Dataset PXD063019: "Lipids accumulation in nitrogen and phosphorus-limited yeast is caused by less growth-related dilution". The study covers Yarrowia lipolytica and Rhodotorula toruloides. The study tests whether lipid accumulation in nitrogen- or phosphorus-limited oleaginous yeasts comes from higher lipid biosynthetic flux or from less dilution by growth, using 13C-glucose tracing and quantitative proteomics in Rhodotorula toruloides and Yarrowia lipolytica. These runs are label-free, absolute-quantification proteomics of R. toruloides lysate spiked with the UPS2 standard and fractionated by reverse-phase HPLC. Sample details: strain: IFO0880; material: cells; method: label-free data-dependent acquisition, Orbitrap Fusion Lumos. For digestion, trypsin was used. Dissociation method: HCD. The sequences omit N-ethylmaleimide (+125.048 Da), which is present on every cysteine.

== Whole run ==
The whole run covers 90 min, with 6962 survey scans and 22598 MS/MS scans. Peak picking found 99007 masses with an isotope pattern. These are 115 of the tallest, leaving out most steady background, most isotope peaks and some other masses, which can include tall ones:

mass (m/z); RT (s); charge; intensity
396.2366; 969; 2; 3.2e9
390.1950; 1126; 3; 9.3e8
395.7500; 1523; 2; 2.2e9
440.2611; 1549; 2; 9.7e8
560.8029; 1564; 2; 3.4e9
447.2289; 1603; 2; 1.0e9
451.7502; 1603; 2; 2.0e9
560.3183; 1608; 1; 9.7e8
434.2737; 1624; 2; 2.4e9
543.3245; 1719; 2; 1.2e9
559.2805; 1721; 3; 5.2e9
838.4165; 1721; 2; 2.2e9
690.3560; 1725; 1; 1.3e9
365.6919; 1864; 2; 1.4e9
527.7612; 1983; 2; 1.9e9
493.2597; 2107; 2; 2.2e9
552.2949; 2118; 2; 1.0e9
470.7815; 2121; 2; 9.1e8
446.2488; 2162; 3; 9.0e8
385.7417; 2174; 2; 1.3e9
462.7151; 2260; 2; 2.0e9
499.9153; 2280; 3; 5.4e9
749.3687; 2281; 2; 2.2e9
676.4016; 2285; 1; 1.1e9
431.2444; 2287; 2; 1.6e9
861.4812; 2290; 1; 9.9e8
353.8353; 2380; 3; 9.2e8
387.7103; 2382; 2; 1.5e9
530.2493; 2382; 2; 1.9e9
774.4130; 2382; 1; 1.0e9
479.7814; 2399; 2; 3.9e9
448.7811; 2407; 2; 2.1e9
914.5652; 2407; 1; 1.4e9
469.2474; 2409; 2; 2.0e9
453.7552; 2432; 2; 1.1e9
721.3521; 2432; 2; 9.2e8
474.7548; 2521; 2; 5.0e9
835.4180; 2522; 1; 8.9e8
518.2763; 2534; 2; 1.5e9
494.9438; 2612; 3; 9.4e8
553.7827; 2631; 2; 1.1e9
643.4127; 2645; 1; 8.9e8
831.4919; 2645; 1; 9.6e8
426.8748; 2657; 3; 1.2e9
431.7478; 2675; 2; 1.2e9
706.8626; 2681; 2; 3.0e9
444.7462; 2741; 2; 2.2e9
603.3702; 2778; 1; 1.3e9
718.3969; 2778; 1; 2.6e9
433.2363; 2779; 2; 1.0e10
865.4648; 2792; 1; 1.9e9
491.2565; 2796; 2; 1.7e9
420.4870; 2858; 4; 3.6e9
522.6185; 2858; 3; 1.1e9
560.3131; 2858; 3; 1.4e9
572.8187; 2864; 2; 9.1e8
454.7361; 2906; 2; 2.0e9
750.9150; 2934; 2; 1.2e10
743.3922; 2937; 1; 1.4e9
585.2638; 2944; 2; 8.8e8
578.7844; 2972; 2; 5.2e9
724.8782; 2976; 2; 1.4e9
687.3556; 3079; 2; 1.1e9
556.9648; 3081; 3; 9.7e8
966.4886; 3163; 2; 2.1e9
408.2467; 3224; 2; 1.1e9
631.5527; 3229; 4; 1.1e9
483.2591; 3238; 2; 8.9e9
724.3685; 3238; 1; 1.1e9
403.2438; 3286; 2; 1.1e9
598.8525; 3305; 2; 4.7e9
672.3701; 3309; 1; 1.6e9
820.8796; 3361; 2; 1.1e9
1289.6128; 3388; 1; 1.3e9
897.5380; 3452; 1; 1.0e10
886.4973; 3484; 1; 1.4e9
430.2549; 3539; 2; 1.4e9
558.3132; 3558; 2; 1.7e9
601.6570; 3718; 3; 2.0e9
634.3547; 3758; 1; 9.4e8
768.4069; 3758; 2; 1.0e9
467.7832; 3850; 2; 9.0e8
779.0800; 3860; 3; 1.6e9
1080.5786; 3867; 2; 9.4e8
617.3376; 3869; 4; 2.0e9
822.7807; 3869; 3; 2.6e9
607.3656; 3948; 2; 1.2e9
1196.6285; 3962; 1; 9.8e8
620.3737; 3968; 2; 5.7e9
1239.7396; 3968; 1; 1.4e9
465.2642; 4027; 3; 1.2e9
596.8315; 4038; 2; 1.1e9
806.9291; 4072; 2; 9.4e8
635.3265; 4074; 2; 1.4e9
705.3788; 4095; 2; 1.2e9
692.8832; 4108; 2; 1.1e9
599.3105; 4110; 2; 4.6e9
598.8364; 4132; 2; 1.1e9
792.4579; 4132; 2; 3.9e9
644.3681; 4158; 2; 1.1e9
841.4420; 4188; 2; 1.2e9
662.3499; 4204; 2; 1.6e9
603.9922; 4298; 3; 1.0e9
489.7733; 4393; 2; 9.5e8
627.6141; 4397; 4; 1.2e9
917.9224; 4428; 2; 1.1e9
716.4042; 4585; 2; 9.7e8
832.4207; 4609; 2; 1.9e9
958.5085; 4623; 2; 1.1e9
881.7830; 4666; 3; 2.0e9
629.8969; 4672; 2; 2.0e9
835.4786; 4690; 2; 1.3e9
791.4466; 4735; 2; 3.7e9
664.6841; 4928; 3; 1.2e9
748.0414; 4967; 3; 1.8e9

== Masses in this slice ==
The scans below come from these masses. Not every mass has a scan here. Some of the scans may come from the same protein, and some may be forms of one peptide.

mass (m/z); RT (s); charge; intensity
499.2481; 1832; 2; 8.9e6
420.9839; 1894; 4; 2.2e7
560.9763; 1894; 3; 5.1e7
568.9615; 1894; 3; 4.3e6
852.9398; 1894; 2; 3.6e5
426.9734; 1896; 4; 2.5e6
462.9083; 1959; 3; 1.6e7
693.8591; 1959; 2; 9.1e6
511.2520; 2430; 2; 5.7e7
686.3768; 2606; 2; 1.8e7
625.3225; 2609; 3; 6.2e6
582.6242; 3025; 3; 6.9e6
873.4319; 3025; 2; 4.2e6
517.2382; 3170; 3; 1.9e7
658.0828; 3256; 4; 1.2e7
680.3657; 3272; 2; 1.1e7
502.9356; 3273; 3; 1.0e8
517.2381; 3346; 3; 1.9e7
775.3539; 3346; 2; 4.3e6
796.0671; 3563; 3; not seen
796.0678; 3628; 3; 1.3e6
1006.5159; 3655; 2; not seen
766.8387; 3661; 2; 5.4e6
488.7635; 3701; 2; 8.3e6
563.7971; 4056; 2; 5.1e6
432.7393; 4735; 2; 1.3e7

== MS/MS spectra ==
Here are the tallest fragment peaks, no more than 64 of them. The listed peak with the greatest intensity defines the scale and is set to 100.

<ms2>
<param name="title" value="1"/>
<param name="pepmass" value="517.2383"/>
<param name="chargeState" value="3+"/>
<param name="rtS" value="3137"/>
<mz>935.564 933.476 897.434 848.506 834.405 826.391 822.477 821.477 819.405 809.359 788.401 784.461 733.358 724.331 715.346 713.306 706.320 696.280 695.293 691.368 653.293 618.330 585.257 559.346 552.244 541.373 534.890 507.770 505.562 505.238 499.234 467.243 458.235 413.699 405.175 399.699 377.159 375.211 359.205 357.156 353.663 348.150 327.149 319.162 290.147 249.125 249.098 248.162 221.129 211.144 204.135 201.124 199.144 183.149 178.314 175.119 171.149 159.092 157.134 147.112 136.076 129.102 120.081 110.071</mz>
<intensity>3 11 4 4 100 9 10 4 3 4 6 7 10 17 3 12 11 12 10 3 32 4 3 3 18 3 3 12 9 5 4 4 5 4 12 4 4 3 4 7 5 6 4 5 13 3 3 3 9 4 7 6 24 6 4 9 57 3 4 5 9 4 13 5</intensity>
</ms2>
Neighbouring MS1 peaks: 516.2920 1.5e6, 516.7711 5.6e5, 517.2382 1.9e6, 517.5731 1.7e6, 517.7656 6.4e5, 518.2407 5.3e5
Interpretation: QHQGFDLATFDDR (confidence 99%)
Assigned peaks:
175.119	y1
290.147	y2
405.175	y3
552.244	y4
653.293	y5
327.149	y5^2
724.331	y6
713.306	b6
357.156	b6^2
826.391	b7
413.699	b7^2
897.434	b8
706.320	y6-18
353.663	y6-18^2
819.405	y7-18
249.098	b2-17
377.159	b3-17
695.293	b6-18
696.280	b6-17
348.150	b6-18^2
809.359	b7-17
110.071	immonium H
120.081	immonium F

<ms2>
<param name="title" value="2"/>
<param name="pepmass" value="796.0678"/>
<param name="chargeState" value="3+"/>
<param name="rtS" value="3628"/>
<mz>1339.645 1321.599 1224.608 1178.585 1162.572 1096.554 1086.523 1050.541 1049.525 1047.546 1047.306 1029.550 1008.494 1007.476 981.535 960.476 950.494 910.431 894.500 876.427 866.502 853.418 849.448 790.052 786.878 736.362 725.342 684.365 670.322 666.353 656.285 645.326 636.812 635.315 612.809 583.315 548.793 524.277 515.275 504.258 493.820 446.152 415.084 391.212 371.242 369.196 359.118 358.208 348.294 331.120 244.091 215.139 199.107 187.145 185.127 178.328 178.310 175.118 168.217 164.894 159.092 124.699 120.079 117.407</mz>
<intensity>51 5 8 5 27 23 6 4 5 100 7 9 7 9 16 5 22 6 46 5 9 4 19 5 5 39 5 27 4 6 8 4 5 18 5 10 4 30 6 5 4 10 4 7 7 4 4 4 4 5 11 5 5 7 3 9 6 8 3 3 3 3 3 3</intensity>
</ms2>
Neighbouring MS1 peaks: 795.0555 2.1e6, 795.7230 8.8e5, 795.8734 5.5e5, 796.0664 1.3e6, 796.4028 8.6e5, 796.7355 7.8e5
Interpretation: TIRPDTPISDQDPTLTMETVR (confidence 99%)
Assigned peaks:
175.118	y1
635.315	y5
736.362	y6
849.448	y7
950.494	y8
1047.546	y9
524.277	y9^2
1162.572	y10
1008.494	y18^2
1086.523	y19^2
215.139	b2
371.242	b3
583.315	b5
684.365	b6
391.212	b7^2
894.500	b8
981.535	b9
1096.554	b10
548.793	b10^2
1224.608	b11
612.809	b11^2
1339.645	b12
670.322	b12^2
876.427	b16^2
358.208	y3-17
1029.550	y9-18
515.275	y9-18^2
636.812	y11-18^2
666.353	b6-18
187.145	a2
866.502	a8
790.052	p-18^3
199.107	internal-TP
244.091	internal-DQ
359.118	internal-DQD
446.152	internal-SDQD
656.285	internal-PISDQD

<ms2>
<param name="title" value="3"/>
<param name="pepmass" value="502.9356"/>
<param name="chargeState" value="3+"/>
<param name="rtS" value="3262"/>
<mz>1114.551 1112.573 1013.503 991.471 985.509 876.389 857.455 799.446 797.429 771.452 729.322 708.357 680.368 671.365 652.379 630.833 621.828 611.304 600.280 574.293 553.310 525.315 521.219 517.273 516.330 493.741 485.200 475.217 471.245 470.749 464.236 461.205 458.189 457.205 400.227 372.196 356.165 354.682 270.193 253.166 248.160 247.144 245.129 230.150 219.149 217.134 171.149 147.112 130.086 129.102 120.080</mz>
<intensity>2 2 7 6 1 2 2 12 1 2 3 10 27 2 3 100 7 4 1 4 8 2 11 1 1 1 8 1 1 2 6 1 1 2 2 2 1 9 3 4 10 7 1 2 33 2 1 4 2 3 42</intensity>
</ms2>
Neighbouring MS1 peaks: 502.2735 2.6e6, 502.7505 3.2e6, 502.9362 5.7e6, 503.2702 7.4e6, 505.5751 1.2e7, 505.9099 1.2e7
Interpretation: FVLRPGEPFSETK (confidence 99%)
Assigned peaks:
147.112	y1
248.160	y2
464.236	y4
611.304	y5
708.357	y6
354.682	y6^2
991.471	y9
574.293	y10^2
630.833	y11^2
680.368	y12^2
247.144	b2
516.330	b4
799.446	b7
400.227	b7^2
129.102	y1-18
130.086	y1-17
230.150	y2-18
621.828	y11-18^2
671.365	y12-18^2
219.149	a2
771.452	a7
217.134	internal-PF-28
245.129	internal-PF
270.193	internal-LR
461.205	internal-EPFS
120.080	immonium F

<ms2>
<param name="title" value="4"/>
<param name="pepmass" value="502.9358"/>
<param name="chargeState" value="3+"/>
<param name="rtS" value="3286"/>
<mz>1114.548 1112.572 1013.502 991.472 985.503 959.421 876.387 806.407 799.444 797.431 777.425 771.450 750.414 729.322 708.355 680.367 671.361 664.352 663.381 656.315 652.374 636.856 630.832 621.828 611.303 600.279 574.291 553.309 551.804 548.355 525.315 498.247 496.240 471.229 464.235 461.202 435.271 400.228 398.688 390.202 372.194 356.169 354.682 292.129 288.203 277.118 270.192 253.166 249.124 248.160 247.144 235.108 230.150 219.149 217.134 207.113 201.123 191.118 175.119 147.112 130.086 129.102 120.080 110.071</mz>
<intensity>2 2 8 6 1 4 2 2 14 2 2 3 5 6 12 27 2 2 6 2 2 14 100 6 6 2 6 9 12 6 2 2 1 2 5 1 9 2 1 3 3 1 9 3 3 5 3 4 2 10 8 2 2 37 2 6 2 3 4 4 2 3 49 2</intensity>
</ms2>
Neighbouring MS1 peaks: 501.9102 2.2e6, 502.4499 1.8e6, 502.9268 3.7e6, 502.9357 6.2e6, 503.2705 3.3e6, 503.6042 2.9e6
Same precursor as scan 3 and at about the same time. The peaks in common include that scan's y4, y5, y6, y6^2, y9, y10^2, y11^2 and y12^2.
Interpretation: FVLRPGEPFSETK (confidence 99%)
Assigned peaks:
147.112	y1
248.160	y2
464.235	y4
611.303	y5
708.355	y6
354.682	y6^2
991.472	y9
496.240	y9^2
574.291	y10^2
630.832	y11^2
680.367	y12^2
247.144	b2
799.444	b7
400.228	b7^2
129.102	y1-18
130.086	y1-17
230.150	y2-18
621.828	y11-18^2
671.361	y12-18^2
219.149	a2
771.450	a7
207.113	internal-FS-28
235.108	internal-FS
270.192	internal-LR
461.202	internal-EPFS
120.080	immonium F

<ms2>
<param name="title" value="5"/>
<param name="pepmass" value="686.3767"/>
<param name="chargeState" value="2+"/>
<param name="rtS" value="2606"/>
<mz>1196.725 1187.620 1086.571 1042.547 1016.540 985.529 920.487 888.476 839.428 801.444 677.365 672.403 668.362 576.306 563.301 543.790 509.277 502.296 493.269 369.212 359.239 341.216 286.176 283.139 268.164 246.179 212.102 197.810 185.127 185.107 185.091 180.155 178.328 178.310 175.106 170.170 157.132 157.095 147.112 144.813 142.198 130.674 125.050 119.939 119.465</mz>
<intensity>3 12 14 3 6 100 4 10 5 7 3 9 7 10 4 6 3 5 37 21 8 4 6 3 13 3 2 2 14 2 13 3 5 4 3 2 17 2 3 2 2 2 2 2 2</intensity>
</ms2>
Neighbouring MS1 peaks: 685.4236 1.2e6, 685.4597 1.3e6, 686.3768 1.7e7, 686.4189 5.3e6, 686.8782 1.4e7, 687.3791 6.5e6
Interpretation: ALTTPSEGIGAQVK (confidence 99%)
Assigned peaks:
147.112	y1
246.179	y2
502.296	y5
672.403	y7
801.444	y8
888.476	y9
985.529	y10
493.269	y10^2
1086.571	y11
543.790	y11^2
1187.620	y12
185.127	b2
286.176	b3
268.164	b3-18
369.212	b4-18
157.132	a2
677.365	p-18^2
157.095	internal-PS-28
185.091	internal-PS

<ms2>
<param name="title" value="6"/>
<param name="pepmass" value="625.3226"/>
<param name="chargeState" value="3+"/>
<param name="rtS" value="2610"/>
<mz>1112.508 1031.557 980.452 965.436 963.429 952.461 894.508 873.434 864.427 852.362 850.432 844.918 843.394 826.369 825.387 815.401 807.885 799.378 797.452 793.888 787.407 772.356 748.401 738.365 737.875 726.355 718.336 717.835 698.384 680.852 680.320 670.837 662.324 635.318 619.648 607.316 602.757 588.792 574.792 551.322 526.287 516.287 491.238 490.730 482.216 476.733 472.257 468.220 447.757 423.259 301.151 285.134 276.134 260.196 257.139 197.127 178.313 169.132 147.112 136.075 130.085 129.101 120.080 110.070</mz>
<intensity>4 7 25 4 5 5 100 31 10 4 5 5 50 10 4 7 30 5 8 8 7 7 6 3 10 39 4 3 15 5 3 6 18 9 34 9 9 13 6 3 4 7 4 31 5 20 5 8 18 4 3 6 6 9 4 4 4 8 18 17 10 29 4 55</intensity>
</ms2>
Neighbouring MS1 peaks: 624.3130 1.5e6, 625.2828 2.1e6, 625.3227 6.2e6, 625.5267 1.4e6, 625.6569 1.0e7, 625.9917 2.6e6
Interpretation: KGDVNGSNAHPVFQYLK (confidence 99%)
Assigned peaks:
147.112	y1
260.196	y2
423.259	y3
551.322	y4
698.384	y5
797.452	y6
894.508	y7
447.757	y7^2
1031.557	y8
516.287	y8^2
680.852	y12^2
737.875	y13^2
787.407	y14^2
844.918	y15^2
873.434	y16^2
301.151	b3
772.356	b8
843.394	b9
980.452	b10
490.730	b10^2
588.792	b12^2
662.324	b13^2
726.355	b14^2
807.885	b15^2
864.427	b16^2
129.101	y1-18
130.085	y1-17
825.387	b9-18
826.369	b9-17
963.429	b10-17
482.216	b10-17^2
717.835	b14-17^2
799.378	b15-17^2
815.401	a9
952.461	a10
619.648	p-17^3
169.132	internal-PV-28
197.127	internal-PV
276.134	internal-FQ
472.257	internal-PVFQ
635.318	internal-PVFQY
748.401	internal-PVFQYL
110.070	immonium H
120.080	immonium F
136.075	immonium Y
718.336	b14-17^2 isotope

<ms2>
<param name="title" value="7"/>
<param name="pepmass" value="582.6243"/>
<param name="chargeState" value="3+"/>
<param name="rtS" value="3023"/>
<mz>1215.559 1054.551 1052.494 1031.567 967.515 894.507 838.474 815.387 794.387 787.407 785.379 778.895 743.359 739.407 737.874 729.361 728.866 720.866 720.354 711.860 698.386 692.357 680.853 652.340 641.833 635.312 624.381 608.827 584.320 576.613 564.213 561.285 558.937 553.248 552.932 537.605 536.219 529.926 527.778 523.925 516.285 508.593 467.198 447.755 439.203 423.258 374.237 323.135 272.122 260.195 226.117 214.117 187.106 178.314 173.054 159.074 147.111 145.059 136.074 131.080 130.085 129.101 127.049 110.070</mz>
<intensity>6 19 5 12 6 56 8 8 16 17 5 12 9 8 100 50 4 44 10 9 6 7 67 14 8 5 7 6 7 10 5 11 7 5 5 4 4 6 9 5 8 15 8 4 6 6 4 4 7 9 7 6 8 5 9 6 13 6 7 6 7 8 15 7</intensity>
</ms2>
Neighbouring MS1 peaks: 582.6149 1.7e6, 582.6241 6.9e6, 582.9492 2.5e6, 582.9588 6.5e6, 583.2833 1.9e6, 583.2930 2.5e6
Relative to scan 6, this peptide measures about 128.09 Da lighter. Shared peaks include that scan's y5, y7, y7^2, y8, y8^2, y12^2, y13^2 and y14^2. Shifted by that mass: that scan's b3 to 173.054 (b2 here).
Interpretation: GDVNGSNAHPVFQYLK (confidence 99%)
Assigned peaks:
147.111	y1
260.195	y2
423.258	y3
698.386	y5
894.507	y7
447.755	y7^2
1031.567	y8
516.285	y8^2
608.827	y10^2
652.340	y11^2
680.853	y12^2
737.874	y13^2
787.407	y14^2
173.054	b2
272.122	b3
129.101	y1-18
130.085	y1-17
728.866	y13-18^2
729.361	y13-17^2
778.895	y14-17^2
145.059	a2
576.613	p-18^3
214.117	internal-VN
635.312	internal-PVFQY
110.070	immonium H
136.074	immonium Y

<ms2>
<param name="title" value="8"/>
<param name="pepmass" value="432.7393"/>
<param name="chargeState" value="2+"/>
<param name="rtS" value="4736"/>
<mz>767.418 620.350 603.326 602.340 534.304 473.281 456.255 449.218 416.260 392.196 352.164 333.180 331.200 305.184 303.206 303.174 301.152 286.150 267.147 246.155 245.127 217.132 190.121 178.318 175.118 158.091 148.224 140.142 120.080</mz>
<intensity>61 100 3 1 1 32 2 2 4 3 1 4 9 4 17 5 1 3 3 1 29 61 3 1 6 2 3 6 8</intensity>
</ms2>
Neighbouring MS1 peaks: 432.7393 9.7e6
Interpretation: PFFGLGAR (confidence 99%)
Assigned peaks:
175.118	y1
246.155	y2
303.174	y3
416.260	y4
473.281	y5
620.350	y6
767.418	y7
245.127	b2
392.196	b3
449.218	b4
158.091	y1-17
286.150	y3-17
456.255	y5-17
603.326	y6-17
217.132	a2
352.164	internal-FFG
120.080	immonium F

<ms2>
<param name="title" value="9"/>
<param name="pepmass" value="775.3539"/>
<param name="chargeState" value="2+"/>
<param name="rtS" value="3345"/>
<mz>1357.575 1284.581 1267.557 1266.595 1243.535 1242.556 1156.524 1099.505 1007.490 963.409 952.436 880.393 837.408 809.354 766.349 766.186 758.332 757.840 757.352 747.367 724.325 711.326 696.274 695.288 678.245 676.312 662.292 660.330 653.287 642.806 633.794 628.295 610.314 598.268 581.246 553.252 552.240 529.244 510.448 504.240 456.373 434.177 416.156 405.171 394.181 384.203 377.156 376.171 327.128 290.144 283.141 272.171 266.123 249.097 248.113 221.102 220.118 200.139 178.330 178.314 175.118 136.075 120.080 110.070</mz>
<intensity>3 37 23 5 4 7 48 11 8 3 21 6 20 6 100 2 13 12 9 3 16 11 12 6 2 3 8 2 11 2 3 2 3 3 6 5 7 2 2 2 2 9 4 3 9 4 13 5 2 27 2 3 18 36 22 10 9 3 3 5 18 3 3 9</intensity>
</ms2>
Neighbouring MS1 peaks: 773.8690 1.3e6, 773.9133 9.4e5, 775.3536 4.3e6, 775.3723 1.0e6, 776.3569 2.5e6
The same neutral mass as scan 1, at another charge, but 3 min later. Shared peaks include that scan's y1, y2, y3, y4, y5 and y6.
Interpretation: QHQGFDLATFDDR (confidence 99%)
Assigned peaks:
175.118	y1
290.144	y2
405.171	y3
552.240	y4
653.287	y5
724.325	y6
837.408	y7
952.436	y8
1099.505	y9
1156.524	y10
1284.581	y11
711.326	y12^2
266.123	b2
394.181	b3
598.268	b5
1267.557	y11-17
633.794	y11-18^2
248.113	b2-18
249.097	b2-17
376.171	b3-18
377.156	b3-17
434.177	b4-17
581.246	b5-17
695.288	b6-18
696.274	b6-17
809.354	b7-17
880.393	b8-17
1242.556	b11-18
1243.535	b11-17
1357.575	b12-18
766.349	p-18^2
110.070	immonium H
120.080	immonium F

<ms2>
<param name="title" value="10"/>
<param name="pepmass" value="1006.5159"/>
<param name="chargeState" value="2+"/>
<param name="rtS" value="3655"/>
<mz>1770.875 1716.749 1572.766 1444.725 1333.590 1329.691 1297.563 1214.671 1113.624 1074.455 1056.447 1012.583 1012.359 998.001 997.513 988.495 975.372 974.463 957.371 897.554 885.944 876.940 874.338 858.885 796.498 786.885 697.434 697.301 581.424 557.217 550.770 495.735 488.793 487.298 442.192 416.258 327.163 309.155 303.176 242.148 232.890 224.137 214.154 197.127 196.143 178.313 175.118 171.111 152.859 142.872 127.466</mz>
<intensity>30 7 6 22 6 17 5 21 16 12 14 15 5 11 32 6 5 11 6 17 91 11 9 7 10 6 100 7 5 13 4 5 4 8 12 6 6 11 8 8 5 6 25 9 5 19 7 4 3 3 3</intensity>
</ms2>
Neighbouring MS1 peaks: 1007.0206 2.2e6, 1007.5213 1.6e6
Interpretation: QIPTQDDTTDTVPLALQR (confidence 99%)
Assigned peaks:
175.118	y1
303.176	y2
416.258	y3
487.298	y4
697.434	y6
796.498	y7
897.554	y8
1012.583	y9
1113.624	y10
1214.671	y11
1329.691	y12
1444.725	y13
1572.766	y14
786.885	y14^2
1770.875	y16
885.944	y16^2
242.148	b2
876.940	y16-18^2
224.137	b2-18
214.154	a2
997.513	p-18^2
998.001	p-17^2
197.127	internal-VP
309.155	internal-PTQ-18
327.163	internal-PTQ
442.192	internal-PTQD
557.217	internal-PTQDD

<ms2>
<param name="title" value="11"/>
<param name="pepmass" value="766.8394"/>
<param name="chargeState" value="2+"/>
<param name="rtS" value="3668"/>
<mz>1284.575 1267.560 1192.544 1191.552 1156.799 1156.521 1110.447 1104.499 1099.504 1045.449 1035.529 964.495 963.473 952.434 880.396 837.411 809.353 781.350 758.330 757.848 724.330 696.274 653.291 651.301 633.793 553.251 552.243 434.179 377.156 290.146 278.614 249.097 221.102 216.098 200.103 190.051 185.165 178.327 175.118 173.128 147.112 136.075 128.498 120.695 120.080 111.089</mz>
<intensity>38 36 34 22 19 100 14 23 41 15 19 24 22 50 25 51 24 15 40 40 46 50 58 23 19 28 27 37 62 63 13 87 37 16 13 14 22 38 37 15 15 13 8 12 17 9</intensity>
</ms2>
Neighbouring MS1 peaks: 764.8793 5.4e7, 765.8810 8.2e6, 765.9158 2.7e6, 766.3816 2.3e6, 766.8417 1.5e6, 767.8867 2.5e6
Compared with scan 1, this peptide measures about 17.03 Da lighter. Recurring here: scan 1's y1, y2, y4, y5 and y6. Shifted by that mass: that scan's b6 to 696.274, b7 to 809.353, b8 to 880.396.
Interpretation: [-17.0265]-QHQGFDLATFDDR (confidence 99%)
Assigned peaks:
175.118	y1
290.146	y2
552.243	y4
653.291	y5
724.330	y6
837.411	y7
952.434	y8
1099.504	y9
1156.521	y10
1284.575	y11
249.097	b2
377.156	b3
434.179	b4
696.274	b6
809.353	b7
880.396	b8
1267.560	y11-17
633.793	y11-18^2
221.102	a2
757.848	p-18^2
758.330	p-17^2
120.080	immonium F

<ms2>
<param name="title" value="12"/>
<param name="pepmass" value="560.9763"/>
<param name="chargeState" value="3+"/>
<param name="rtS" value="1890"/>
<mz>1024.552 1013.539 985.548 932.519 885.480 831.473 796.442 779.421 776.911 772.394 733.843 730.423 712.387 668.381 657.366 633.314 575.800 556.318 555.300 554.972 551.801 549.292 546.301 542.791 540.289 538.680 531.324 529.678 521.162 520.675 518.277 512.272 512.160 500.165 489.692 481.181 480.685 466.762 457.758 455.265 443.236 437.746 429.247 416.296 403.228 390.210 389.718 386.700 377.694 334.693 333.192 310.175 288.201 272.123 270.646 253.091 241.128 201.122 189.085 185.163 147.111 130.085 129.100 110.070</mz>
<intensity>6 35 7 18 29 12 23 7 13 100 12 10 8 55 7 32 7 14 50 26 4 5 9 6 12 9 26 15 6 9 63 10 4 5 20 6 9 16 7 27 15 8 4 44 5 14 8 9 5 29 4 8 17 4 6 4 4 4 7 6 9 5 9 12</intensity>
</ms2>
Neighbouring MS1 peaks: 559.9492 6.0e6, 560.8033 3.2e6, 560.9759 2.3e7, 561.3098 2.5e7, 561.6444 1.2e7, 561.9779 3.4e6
Interpretation: TRGQLTDLQHDIRK (confidence 99%)
Assigned peaks:
147.111	y1
416.296	y3
531.324	y4
668.381	y5
334.693	y5^2
796.442	y6
455.265	y7^2
1024.552	y8
712.387	y12^2
443.236	b4
556.318	b5
657.366	b6
772.394	b7
386.700	b7^2
885.480	b8
1013.539	b9
575.800	b10^2
633.314	b11^2
129.100	y1-18
130.085	y1-17
779.421	y6-17
389.718	y6-18^2
390.210	y6-17^2
241.128	b2-17
377.694	b7-18^2
554.972	p-18^3
555.300	p-17^3
253.091	internal-HD
110.070	immonium H

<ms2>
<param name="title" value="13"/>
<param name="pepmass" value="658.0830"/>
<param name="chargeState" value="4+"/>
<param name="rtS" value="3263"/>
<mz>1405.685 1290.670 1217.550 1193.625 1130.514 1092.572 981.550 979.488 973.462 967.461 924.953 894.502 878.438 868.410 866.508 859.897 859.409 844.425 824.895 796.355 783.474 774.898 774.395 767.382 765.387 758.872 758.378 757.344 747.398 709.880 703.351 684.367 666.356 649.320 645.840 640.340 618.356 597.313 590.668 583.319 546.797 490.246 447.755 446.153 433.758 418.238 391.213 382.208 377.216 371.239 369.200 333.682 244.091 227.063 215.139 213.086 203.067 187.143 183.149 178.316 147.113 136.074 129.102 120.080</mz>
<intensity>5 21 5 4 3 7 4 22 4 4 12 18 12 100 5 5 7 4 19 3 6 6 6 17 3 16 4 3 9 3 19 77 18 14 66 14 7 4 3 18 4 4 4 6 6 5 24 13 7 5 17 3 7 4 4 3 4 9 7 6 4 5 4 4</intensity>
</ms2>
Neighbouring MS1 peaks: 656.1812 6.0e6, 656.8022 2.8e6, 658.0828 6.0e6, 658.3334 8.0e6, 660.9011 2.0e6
Relative to scan 2, this peptide measures about 243.12 Da heavier. Shared peaks include that scan's b2, b3, b5, b6, b7^2 and b8. Moved by the same mass: scan 2's y1 to 418.238 (y3 here), y5 to 878.438 (y7 here), y6 to 979.488 (y8 here), y7 to 1092.572 (y9 here), y8 to 1193.625 (y10 here).
Interpretation: TIRPDTPISDQDPTLTMETVRDK (confidence 99%)
Assigned peaks:
147.113	y1
418.238	y3
618.356	y5
747.398	y6
878.438	y7
979.488	y8
490.246	y8^2
1092.572	y9
1193.625	y10
597.313	y10^2
1290.670	y11
645.840	y11^2
1405.685	y12
703.351	y12^2
767.382	y13^2
824.895	y14^2
868.410	y15^2
924.953	y16^2
649.320	y17^3
215.139	b2
371.239	b3
583.319	b5
684.367	b6
391.213	b7^2
894.502	b8
447.755	b8^2
129.102	y1-18
758.378	y13-18^2
758.872	y13-17^2
859.409	y15-18^2
859.897	y15-17^2
666.356	b6-18
333.682	b6-18^2
382.208	b7-18^2
187.143	a2
866.508	a8
203.067	internal-SD
213.086	internal-PD
244.091	internal-DQ
446.153	internal-SDQD

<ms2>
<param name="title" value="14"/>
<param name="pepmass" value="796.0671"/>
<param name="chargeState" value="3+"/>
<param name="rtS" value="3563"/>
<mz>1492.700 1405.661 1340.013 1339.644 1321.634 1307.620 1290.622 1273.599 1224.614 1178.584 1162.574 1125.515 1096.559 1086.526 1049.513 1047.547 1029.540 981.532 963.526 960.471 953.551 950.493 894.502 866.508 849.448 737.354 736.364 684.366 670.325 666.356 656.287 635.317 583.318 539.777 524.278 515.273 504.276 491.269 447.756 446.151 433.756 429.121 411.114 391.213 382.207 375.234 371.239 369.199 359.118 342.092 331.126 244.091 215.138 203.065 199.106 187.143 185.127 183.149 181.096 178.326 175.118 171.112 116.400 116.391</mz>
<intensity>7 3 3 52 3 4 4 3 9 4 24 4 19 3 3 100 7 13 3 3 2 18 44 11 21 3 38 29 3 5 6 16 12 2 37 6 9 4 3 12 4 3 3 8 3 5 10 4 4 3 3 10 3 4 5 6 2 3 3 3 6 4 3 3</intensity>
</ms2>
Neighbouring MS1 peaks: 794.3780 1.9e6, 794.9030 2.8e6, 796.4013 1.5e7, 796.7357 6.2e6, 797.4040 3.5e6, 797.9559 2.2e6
The same precursor as scan 2. The peaks in common include that scan's y5, y6, y7, y8, y9, y9^2, y10 and y19^2.
Interpretation: TIRPDTPISDQDPTLTMETVR (confidence 99%)
Assigned peaks:
175.118	y1
375.234	y3
504.276	y4
635.317	y5
736.364	y6
849.448	y7
950.493	y8
1047.547	y9
524.278	y9^2
1162.574	y10
1290.622	y11
1405.661	y12
1492.700	y13
1086.526	y19^2
215.138	b2
371.239	b3
583.318	b5
684.366	b6
391.213	b7^2
894.502	b8
447.756	b8^2
981.532	b9
491.269	b9^2
1096.559	b10
1224.614	b11
1339.644	b12
670.325	b12^2
1029.540	y9-18
515.273	y9-18^2
1273.599	y11-17
666.356	b6-18
382.207	b7-18^2
963.526	b9-18
539.777	b10-18^2
1321.634	b12-18
187.143	a2
866.508	a8
171.112	internal-TP-28
181.096	internal-TP-18
199.106	internal-TP
203.065	internal-SD
244.091	internal-DQ
331.126	internal-SDQ
359.118	internal-DQD
446.151	internal-SDQD
656.287	internal-PISDQD

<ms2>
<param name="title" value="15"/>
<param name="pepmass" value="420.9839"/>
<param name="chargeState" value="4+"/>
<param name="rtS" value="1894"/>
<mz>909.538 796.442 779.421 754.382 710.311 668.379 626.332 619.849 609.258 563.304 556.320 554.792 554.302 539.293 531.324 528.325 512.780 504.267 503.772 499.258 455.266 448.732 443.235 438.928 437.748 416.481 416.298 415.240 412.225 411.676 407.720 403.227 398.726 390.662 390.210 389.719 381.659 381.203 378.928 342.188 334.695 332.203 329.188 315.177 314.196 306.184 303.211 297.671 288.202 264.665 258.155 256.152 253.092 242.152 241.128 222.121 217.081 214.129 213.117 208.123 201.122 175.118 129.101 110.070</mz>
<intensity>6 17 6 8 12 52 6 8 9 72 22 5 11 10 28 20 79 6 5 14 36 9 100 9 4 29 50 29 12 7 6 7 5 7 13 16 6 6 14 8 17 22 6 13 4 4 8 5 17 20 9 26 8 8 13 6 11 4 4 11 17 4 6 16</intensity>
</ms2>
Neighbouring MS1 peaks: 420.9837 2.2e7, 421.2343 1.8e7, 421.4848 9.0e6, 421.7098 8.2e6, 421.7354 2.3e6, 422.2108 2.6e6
Same neutral mass as scan 12, in a different charge state and at about the same time. Recurring here: that scan's b4, b5, y3, y4, y5, y5^2, y6 and y7^2.
Interpretation: TRGQLTDLQHDIRK (confidence 99%)
Assigned peaks:
303.211	y2
416.298	y3
531.324	y4
668.379	y5
334.695	y5^2
796.442	y6
398.726	y6^2
455.266	y7^2
512.780	y8^2
342.188	y8^3
563.304	y9^2
619.849	y10^2
258.155	b2
315.177	b3
443.235	b4
222.121	b4^2
556.320	b5
329.188	b6^2
129.101	y1-18
779.421	y6-17
389.719	y6-18^2
390.210	y6-17^2
503.772	y8-18^2
504.267	y8-17^2
554.302	y9-18^2
554.792	y9-17^2
241.128	b2-17
213.117	b4-18^2
539.293	b5-17
754.382	b7-18
415.240	a4
528.325	a5
416.481	p-18^4
214.129	internal-RG
217.081	internal-TD
253.092	internal-HD
110.070	immonium H

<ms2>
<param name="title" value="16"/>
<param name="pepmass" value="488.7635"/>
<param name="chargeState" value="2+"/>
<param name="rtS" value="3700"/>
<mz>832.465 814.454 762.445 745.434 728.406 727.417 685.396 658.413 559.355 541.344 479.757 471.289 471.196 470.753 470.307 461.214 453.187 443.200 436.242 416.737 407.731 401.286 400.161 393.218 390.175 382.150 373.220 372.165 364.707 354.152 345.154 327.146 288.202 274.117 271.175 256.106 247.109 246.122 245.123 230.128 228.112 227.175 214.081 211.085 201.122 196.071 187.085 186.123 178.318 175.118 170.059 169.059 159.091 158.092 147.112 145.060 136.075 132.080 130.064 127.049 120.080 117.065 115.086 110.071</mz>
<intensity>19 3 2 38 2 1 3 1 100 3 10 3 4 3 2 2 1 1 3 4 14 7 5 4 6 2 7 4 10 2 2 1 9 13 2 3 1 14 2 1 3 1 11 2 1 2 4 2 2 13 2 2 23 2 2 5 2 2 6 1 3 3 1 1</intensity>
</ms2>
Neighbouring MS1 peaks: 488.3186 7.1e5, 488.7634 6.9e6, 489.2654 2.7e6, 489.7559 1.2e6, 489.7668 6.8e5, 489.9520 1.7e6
Interpretation: GSSWASILR (confidence 99%)
Assigned peaks:
175.118	y1
288.202	y2
401.286	y3
559.355	y5
745.434	y6
373.220	y6^2
832.465	y7
416.737	y7^2
145.060	b2
158.092	y1-17
271.175	y2-17
470.307	y4-18
471.289	y4-17
541.344	y5-18
727.417	y6-18
728.406	y6-17
364.707	y6-17^2
814.454	y7-18
407.731	y7-18^2
127.049	b2-18
214.081	b3-18
400.161	b4-18
471.196	b5-18
117.065	a2
479.757	p-18^2
201.122	internal-SI
227.175	internal-IL
246.122	internal-SW-28
256.106	internal-SW-18
274.117	internal-SW
327.146	internal-SWA-18
345.154	internal-SWA
159.091	immonium W

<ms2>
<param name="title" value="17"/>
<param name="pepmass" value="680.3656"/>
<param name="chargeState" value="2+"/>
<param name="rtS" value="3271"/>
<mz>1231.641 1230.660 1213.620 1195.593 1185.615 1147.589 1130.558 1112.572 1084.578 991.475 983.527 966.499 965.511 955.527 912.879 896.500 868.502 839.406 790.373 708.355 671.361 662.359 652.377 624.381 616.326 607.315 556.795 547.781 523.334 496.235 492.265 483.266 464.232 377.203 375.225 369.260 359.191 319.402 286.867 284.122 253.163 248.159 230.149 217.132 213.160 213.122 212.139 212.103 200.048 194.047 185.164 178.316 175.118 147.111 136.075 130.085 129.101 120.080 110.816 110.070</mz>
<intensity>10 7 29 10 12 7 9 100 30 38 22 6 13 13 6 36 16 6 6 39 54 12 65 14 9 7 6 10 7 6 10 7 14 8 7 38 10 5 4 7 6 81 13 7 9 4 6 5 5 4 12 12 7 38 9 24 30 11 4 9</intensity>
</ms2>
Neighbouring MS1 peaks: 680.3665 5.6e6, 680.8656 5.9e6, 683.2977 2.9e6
Compared with scan 3, the neutral mass is about 147.07 Da lighter. The two peak together, so the shorter may have broken off the longer in the ion source. The peaks in common include scan 3's y1, y2, y4, y6 and y9. Shifted by that mass: that scan's b4 to 369.260 (b3 here), b7 to 652.377 (b6 here).
Interpretation: VLRPGEPFSETK (confidence 99%)
Assigned peaks:
147.111	y1
248.159	y2
377.203	y3
464.232	y4
708.355	y6
991.475	y9
496.235	y9^2
1147.589	y10
213.160	b2
369.260	b3
523.334	b5
652.377	b6
375.225	b7^2
896.500	b8
983.527	b9
492.265	b9^2
1112.572	b10
556.795	b10^2
1213.620	b11
607.315	b11^2
129.101	y1-18
130.085	y1-17
230.149	y2-18
359.191	y3-18
1130.558	y10-17
965.511	b9-18
966.499	b9-17
483.266	b9-18^2
547.781	b10-18^2
1195.593	b11-18
185.164	a2
624.381	a6
868.502	a8
1084.578	a10
671.361	p-18^2
284.122	internal-PGE
120.080	immonium F

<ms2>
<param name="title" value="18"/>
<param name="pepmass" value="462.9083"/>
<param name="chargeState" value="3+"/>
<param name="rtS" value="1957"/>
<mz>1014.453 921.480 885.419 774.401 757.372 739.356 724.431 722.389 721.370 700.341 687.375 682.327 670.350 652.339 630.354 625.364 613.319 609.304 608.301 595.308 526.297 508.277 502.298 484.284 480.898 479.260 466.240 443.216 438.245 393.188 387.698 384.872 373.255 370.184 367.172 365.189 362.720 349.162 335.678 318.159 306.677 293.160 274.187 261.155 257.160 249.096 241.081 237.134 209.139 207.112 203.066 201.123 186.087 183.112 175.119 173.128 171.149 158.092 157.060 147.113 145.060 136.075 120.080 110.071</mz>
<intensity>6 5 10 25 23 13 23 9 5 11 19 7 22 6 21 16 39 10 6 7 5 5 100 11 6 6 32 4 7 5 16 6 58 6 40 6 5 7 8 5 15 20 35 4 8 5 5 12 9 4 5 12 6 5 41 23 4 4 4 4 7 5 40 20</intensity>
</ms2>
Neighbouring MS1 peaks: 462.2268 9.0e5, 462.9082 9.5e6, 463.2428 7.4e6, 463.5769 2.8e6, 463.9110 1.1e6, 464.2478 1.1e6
Interpretation: TQHVFSGQEVVR (confidence 99%)
Assigned peaks:
175.119	y1
274.187	y2
373.255	y3
502.298	y4
630.354	y5
687.375	y6
774.401	y7
921.480	y8
367.172	b3
466.240	b4
700.341	b6
757.372	b7
885.419	b8
443.216	b8^2
1014.453	b9
158.092	y1-17
257.160	y2-17
484.284	y4-18
306.677	y5-18^2
670.350	y6-17
335.678	y6-17^2
349.162	b3-18
682.327	b6-18
739.356	b7-18
370.184	b7-18^2
438.245	a4
145.060	internal-SG
186.087	internal-GQ
209.139	internal-HV-28
237.134	internal-HV
365.189	internal-QHV
110.071	immonium H
120.080	immonium F

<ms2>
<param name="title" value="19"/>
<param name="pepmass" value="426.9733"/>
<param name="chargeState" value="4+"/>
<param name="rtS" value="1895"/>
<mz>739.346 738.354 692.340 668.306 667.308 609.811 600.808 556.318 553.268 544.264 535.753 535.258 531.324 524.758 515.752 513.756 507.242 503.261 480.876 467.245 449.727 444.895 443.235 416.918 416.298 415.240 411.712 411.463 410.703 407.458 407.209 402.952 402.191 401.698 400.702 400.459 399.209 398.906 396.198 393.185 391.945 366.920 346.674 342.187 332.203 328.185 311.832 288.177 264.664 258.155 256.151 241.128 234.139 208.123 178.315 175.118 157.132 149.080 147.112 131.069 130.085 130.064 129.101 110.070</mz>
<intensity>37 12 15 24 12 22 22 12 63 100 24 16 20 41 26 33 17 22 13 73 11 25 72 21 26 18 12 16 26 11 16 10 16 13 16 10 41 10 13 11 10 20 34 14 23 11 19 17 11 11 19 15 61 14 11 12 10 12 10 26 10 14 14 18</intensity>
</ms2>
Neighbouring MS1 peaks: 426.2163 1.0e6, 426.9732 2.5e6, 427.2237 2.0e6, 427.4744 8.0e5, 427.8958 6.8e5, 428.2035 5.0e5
Relative to scan 12, the neutral mass is about 23.96 Da heavier. The peaks in common include scan 12's b4, b5, y1 and y3. Moved by the same mass, divided by the ion's charge: scan 12's y5 to 692.340, y5^2 to 346.674, y7^2 to 467.245.
Interpretation: TRGQLTDLQHDIRK with an aluminium ion in place of three protons (+23.958 Da) (unlocalised) (confidence 90%)
Assigned peaks:
147.112	y1
416.298	y3
692.340	y5
346.674	y5^2
410.703	y6^2
467.245	y7^2
311.832	y7^3
524.758	y8^2
258.155	b2
443.235	b4
556.318	b5
129.101	y1-18
130.085	y1-17
401.698	y6-18^2
402.191	y6-17^2
515.752	y8-18^2
241.128	b2-17
415.240	a4
342.187	internal-RGQ
110.070	immonium H

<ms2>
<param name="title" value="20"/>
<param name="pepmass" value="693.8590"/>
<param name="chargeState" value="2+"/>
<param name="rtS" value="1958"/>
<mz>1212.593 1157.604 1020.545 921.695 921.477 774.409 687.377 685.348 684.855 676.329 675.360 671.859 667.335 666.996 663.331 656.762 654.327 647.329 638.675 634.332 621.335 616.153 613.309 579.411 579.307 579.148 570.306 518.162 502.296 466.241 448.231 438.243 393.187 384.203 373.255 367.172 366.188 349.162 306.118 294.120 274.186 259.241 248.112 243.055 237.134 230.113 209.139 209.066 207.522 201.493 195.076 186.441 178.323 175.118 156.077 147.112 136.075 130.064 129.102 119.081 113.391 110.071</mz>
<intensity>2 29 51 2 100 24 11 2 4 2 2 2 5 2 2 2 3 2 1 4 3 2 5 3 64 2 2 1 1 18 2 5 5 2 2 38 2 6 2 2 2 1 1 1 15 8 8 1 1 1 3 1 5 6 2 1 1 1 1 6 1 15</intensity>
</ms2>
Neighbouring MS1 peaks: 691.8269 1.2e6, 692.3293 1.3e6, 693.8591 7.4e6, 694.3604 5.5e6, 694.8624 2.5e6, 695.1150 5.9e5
The same neutral mass as scan 18, at another charge and at about the same time. Recurring here: that scan's b4, y1, y2, y3, y4, y6, y7 and y8.
Interpretation: TQHVFSGQEVVR (confidence 99%)
Assigned peaks:
175.118	y1
274.186	y2
373.255	y3
502.296	y4
687.377	y6
774.409	y7
921.477	y8
1020.545	y9
1157.604	y10
579.307	y10^2
230.113	b2
367.172	b3
466.241	b4
613.309	b5
1212.593	b11
570.306	y10-18^2
634.332	y11-18^2
349.162	b3-18
448.231	b4-18
438.243	a4
684.855	p-18^2
685.348	p-17^2
209.139	internal-HV-28
237.134	internal-HV
384.203	internal-HVF
110.071	immonium H

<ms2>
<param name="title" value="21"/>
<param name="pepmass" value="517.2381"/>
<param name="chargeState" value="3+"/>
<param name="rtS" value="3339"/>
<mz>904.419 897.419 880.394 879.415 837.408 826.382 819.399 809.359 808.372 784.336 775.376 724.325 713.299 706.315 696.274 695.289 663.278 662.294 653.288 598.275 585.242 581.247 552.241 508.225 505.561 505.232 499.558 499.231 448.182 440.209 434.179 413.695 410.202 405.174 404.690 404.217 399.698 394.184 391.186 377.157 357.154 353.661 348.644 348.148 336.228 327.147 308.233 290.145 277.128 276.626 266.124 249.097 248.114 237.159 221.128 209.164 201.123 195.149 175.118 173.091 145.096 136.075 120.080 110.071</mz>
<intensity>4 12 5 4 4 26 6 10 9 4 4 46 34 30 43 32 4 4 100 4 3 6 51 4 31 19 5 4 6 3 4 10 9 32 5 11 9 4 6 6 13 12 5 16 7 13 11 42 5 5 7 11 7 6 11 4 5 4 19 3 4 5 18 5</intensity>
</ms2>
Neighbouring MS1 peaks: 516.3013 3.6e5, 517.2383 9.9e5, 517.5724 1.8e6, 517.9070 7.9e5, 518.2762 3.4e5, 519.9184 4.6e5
The same precursor as scan 1, but 3 min later. Shared peaks include scan 1's b8, y1, y2, y3, y4, y5, y5^2 and y6.
Interpretation: QHQGFDLATFDDR (confidence 99%)
Assigned peaks:
175.118	y1
290.145	y2
405.174	y3
552.241	y4
276.626	y4^2
653.288	y5
327.147	y5^2
724.325	y6
837.408	y7
266.124	b2
394.184	b3
598.275	b5
713.299	b6
357.154	b6^2
826.382	b7
413.695	b7^2
897.419	b8
706.315	y6-18
353.661	y6-18^2
819.399	y7-18
410.202	y7-18^2
248.114	b2-18
249.097	b2-17
377.157	b3-17
434.179	b4-17
581.247	b5-17
695.289	b6-18
696.274	b6-17
348.148	b6-18^2
808.372	b7-18
809.359	b7-17
404.690	b7-18^2
879.415	b8-18
880.394	b8-17
440.209	b8-18^2
145.096	internal-AT-28
173.091	internal-AT
448.182	internal-QGFD
110.071	immonium H
120.080	immonium F

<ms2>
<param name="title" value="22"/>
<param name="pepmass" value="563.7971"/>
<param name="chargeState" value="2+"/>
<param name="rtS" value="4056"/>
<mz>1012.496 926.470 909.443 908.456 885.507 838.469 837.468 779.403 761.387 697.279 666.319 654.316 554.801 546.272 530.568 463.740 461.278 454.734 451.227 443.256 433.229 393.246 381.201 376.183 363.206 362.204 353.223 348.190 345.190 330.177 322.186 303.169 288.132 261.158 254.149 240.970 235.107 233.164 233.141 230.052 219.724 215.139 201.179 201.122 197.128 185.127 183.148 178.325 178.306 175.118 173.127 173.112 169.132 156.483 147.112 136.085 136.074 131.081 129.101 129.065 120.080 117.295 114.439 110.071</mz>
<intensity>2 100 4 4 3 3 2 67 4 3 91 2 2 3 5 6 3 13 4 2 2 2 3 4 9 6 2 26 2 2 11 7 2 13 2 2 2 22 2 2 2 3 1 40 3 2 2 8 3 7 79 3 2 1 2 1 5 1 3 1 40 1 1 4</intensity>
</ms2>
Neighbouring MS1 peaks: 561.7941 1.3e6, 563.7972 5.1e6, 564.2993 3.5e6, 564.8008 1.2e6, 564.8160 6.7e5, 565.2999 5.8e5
Interpretation: SLFLTNEFR (confidence 99%)
Assigned peaks:
175.118	y1
322.186	y2
451.227	y3
666.319	y5
779.403	y6
926.470	y7
463.740	y7^2
201.122	b2
348.190	b3
461.278	b4
761.387	y6-18
381.201	y6-18^2
908.456	y7-18
909.443	y7-17
454.734	y7-18^2
330.177	b3-18
173.127	a2
197.128	internal-LT-18
215.139	internal-LT
233.164	internal-LF-28
261.158	internal-LF
362.204	internal-FLT
120.080	immonium F

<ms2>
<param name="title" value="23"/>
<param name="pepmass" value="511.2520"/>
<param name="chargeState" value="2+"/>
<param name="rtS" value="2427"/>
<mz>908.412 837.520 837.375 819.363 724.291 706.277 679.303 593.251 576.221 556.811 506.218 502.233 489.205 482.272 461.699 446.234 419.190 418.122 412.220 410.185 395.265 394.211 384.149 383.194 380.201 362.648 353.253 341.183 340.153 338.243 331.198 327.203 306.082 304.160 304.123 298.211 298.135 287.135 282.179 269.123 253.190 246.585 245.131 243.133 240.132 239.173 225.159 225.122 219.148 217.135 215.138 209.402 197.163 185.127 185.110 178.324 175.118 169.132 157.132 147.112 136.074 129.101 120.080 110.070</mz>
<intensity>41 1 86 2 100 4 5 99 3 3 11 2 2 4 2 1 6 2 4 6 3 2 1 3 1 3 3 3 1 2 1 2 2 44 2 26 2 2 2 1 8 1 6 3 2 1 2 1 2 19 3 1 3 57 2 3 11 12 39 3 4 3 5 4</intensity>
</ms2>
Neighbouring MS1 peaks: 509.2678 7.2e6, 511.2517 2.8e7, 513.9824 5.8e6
Interpretation: LALMSSDER (confidence 99%)
Assigned peaks:
175.118	y1
304.160	y2
419.190	y3
506.218	y4
593.251	y5
724.291	y6
362.648	y6^2
837.375	y7
908.412	y8
185.127	b2
298.211	b3
287.135	y2-17
576.221	y5-17
706.277	y6-18
819.363	y7-18
410.185	y7-18^2
157.132	a2
217.135	internal-LM-28
245.131	internal-LM

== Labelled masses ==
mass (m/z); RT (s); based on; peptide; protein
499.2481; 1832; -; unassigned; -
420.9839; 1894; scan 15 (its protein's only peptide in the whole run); TRGQLTDLQHDIRK; Large ribosomal subunit protein mL49 (A0A0K3CAB0) (rests on one peptide)
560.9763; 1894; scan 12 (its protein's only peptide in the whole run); TRGQLTDLQHDIRK; Large ribosomal subunit protein mL49 (A0A0K3CAB0) (rests on one peptide)
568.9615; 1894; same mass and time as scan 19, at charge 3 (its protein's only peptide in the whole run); TRGQLTDLQHDIRK with an aluminium ion in place of three protons (+23.958 Da) (unlocalised); Large ribosomal subunit protein mL49 (A0A0K3CAB0) (rests on one peptide)
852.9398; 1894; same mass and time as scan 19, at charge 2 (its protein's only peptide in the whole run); TRGQLTDLQHDIRK, carrying an aluminium ion in place of three protons (+23.958 Da) at an undetermined site; Large ribosomal subunit protein mL49 (A0A0K3CAB0) (rests on one peptide)
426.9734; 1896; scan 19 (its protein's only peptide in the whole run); TRGQLTDLQHDIRK with an aluminium ion in place of three protons (+23.958 Da); the site is not settled; Large ribosomal subunit protein mL49 (A0A0K3CAB0) (rests on one peptide)
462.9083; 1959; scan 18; TQHVFSGQEVVR; ubiquitinyl hydrolase 1 (A0A2T0A6B4)
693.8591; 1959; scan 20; TQHVFSGQEVVR; ubiquitinyl hydrolase 1 (A0A2T0A6B4)
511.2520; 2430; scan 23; LALMSSDER; BY PROTMAP: gi|472588572|gb|EMS26044.1| paired amphipathic helix protein Sin3a [Rhodosporidium toruloides NP11] gi|647396361|emb|CDR38474.1| RHTO0S03e09912g1_1 [Rhodosporidium toruloides] (A0A0K3CBT2)
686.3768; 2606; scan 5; ALTTPSEGIGAQVK; BY PROTMAP: gi|472588572|gb|EMS26044.1| paired amphipathic helix protein Sin3a [Rhodosporidium toruloides NP11] gi|647396361|emb|CDR38474.1| RHTO0S03e09912g1_1 [Rhodosporidium toruloides] (A0A0K3CBT2)
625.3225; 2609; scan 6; KGDVNGSNAHPVFQYLK; Trehalase (A0A0K3C663)
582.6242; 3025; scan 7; GDVNGSNAHPVFQYLK; Trehalase (A0A0K3C663)
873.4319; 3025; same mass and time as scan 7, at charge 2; GDVNGSNAHPVFQYLK; Trehalase (A0A0K3C663)
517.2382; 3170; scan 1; QHQGFDLATFDDR; ubiquitinyl hydrolase 1 (A0A2T0A6B4)
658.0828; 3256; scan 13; TIRPDTPISDQDPTLTMETVRDK; ubiquitinyl hydrolase 1 (A0A2T0A6B4)
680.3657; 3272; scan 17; VLRPGEPFSETK; ubiquitinyl hydrolase 1 (A0A2T0A6B4)
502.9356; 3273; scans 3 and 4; FVLRPGEPFSETK; ubiquitinyl hydrolase 1 (A0A2T0A6B4)
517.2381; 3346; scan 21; QHQGFDLATFDDR; ubiquitinyl hydrolase 1 (A0A2T0A6B4)
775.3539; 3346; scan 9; QHQGFDLATFDDR; ubiquitinyl hydrolase 1 (A0A2T0A6B4)
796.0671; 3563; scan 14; TIRPDTPISDQDPTLTMETVR; ubiquitinyl hydrolase 1 (A0A2T0A6B4)
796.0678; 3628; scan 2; TIRPDTPISDQDPTLTMETVR; ubiquitinyl hydrolase 1 (A0A2T0A6B4)
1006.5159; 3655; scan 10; QIPTQDDTTDTVPLALQR; ubiquitinyl hydrolase 1 (A0A2T0A6B4)
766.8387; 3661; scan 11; [-17.0265]-QHQGFDLATFDDR; ubiquitinyl hydrolase 1 (A0A2T0A6B4)
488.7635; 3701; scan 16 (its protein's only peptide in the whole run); GSSWASILR; RHTO0S12e03268g1_1 (A0A061B8U0) (rests on one peptide)
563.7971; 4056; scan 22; SLFLTNEFR; ubiquitinyl hydrolase 1 (A0A2T0A6B4)
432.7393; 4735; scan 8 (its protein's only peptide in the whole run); PFFGLGAR; Subtilisin-like serine protease (A0A2T0A9F8) (rests on one peptide)

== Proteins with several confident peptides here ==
- Scans 1, 2, 3, 4, 9, 10, 11, 13, 14, 17, 18, 20, 21 and 22: 8 peptides of ubiquitinyl hydrolase 1 (AAT19DRAFT_15125, A0A2T0A6B4). These scans cover residues 261-269, 274-291, 632-644, 692-714, 1027-1038 and 1084-1096 of its 1166 residues.
- Scans 5 and 23: 2 peptides of BY PROTMAP: gi|472588572|gb|EMS26044.1| paired amphipathic helix protein Sin3a [Rhodosporidium toruloides NP11] gi|647396361|emb|CDR38474.1| RHTO0S03e09912g1_1 [Rhodosporidium toruloides] (FGENESH: predicted gene_1.462, A0A0K3CBT2). These scans cover residues 770-778 and 1337-1350 of its 1487 residues.
- Scans 6 and 7: 2 peptides of Trehalase (FGENESH: predicted gene_1.189, A0A0K3C663). These scans cover residues 723-739 of its 790 residues.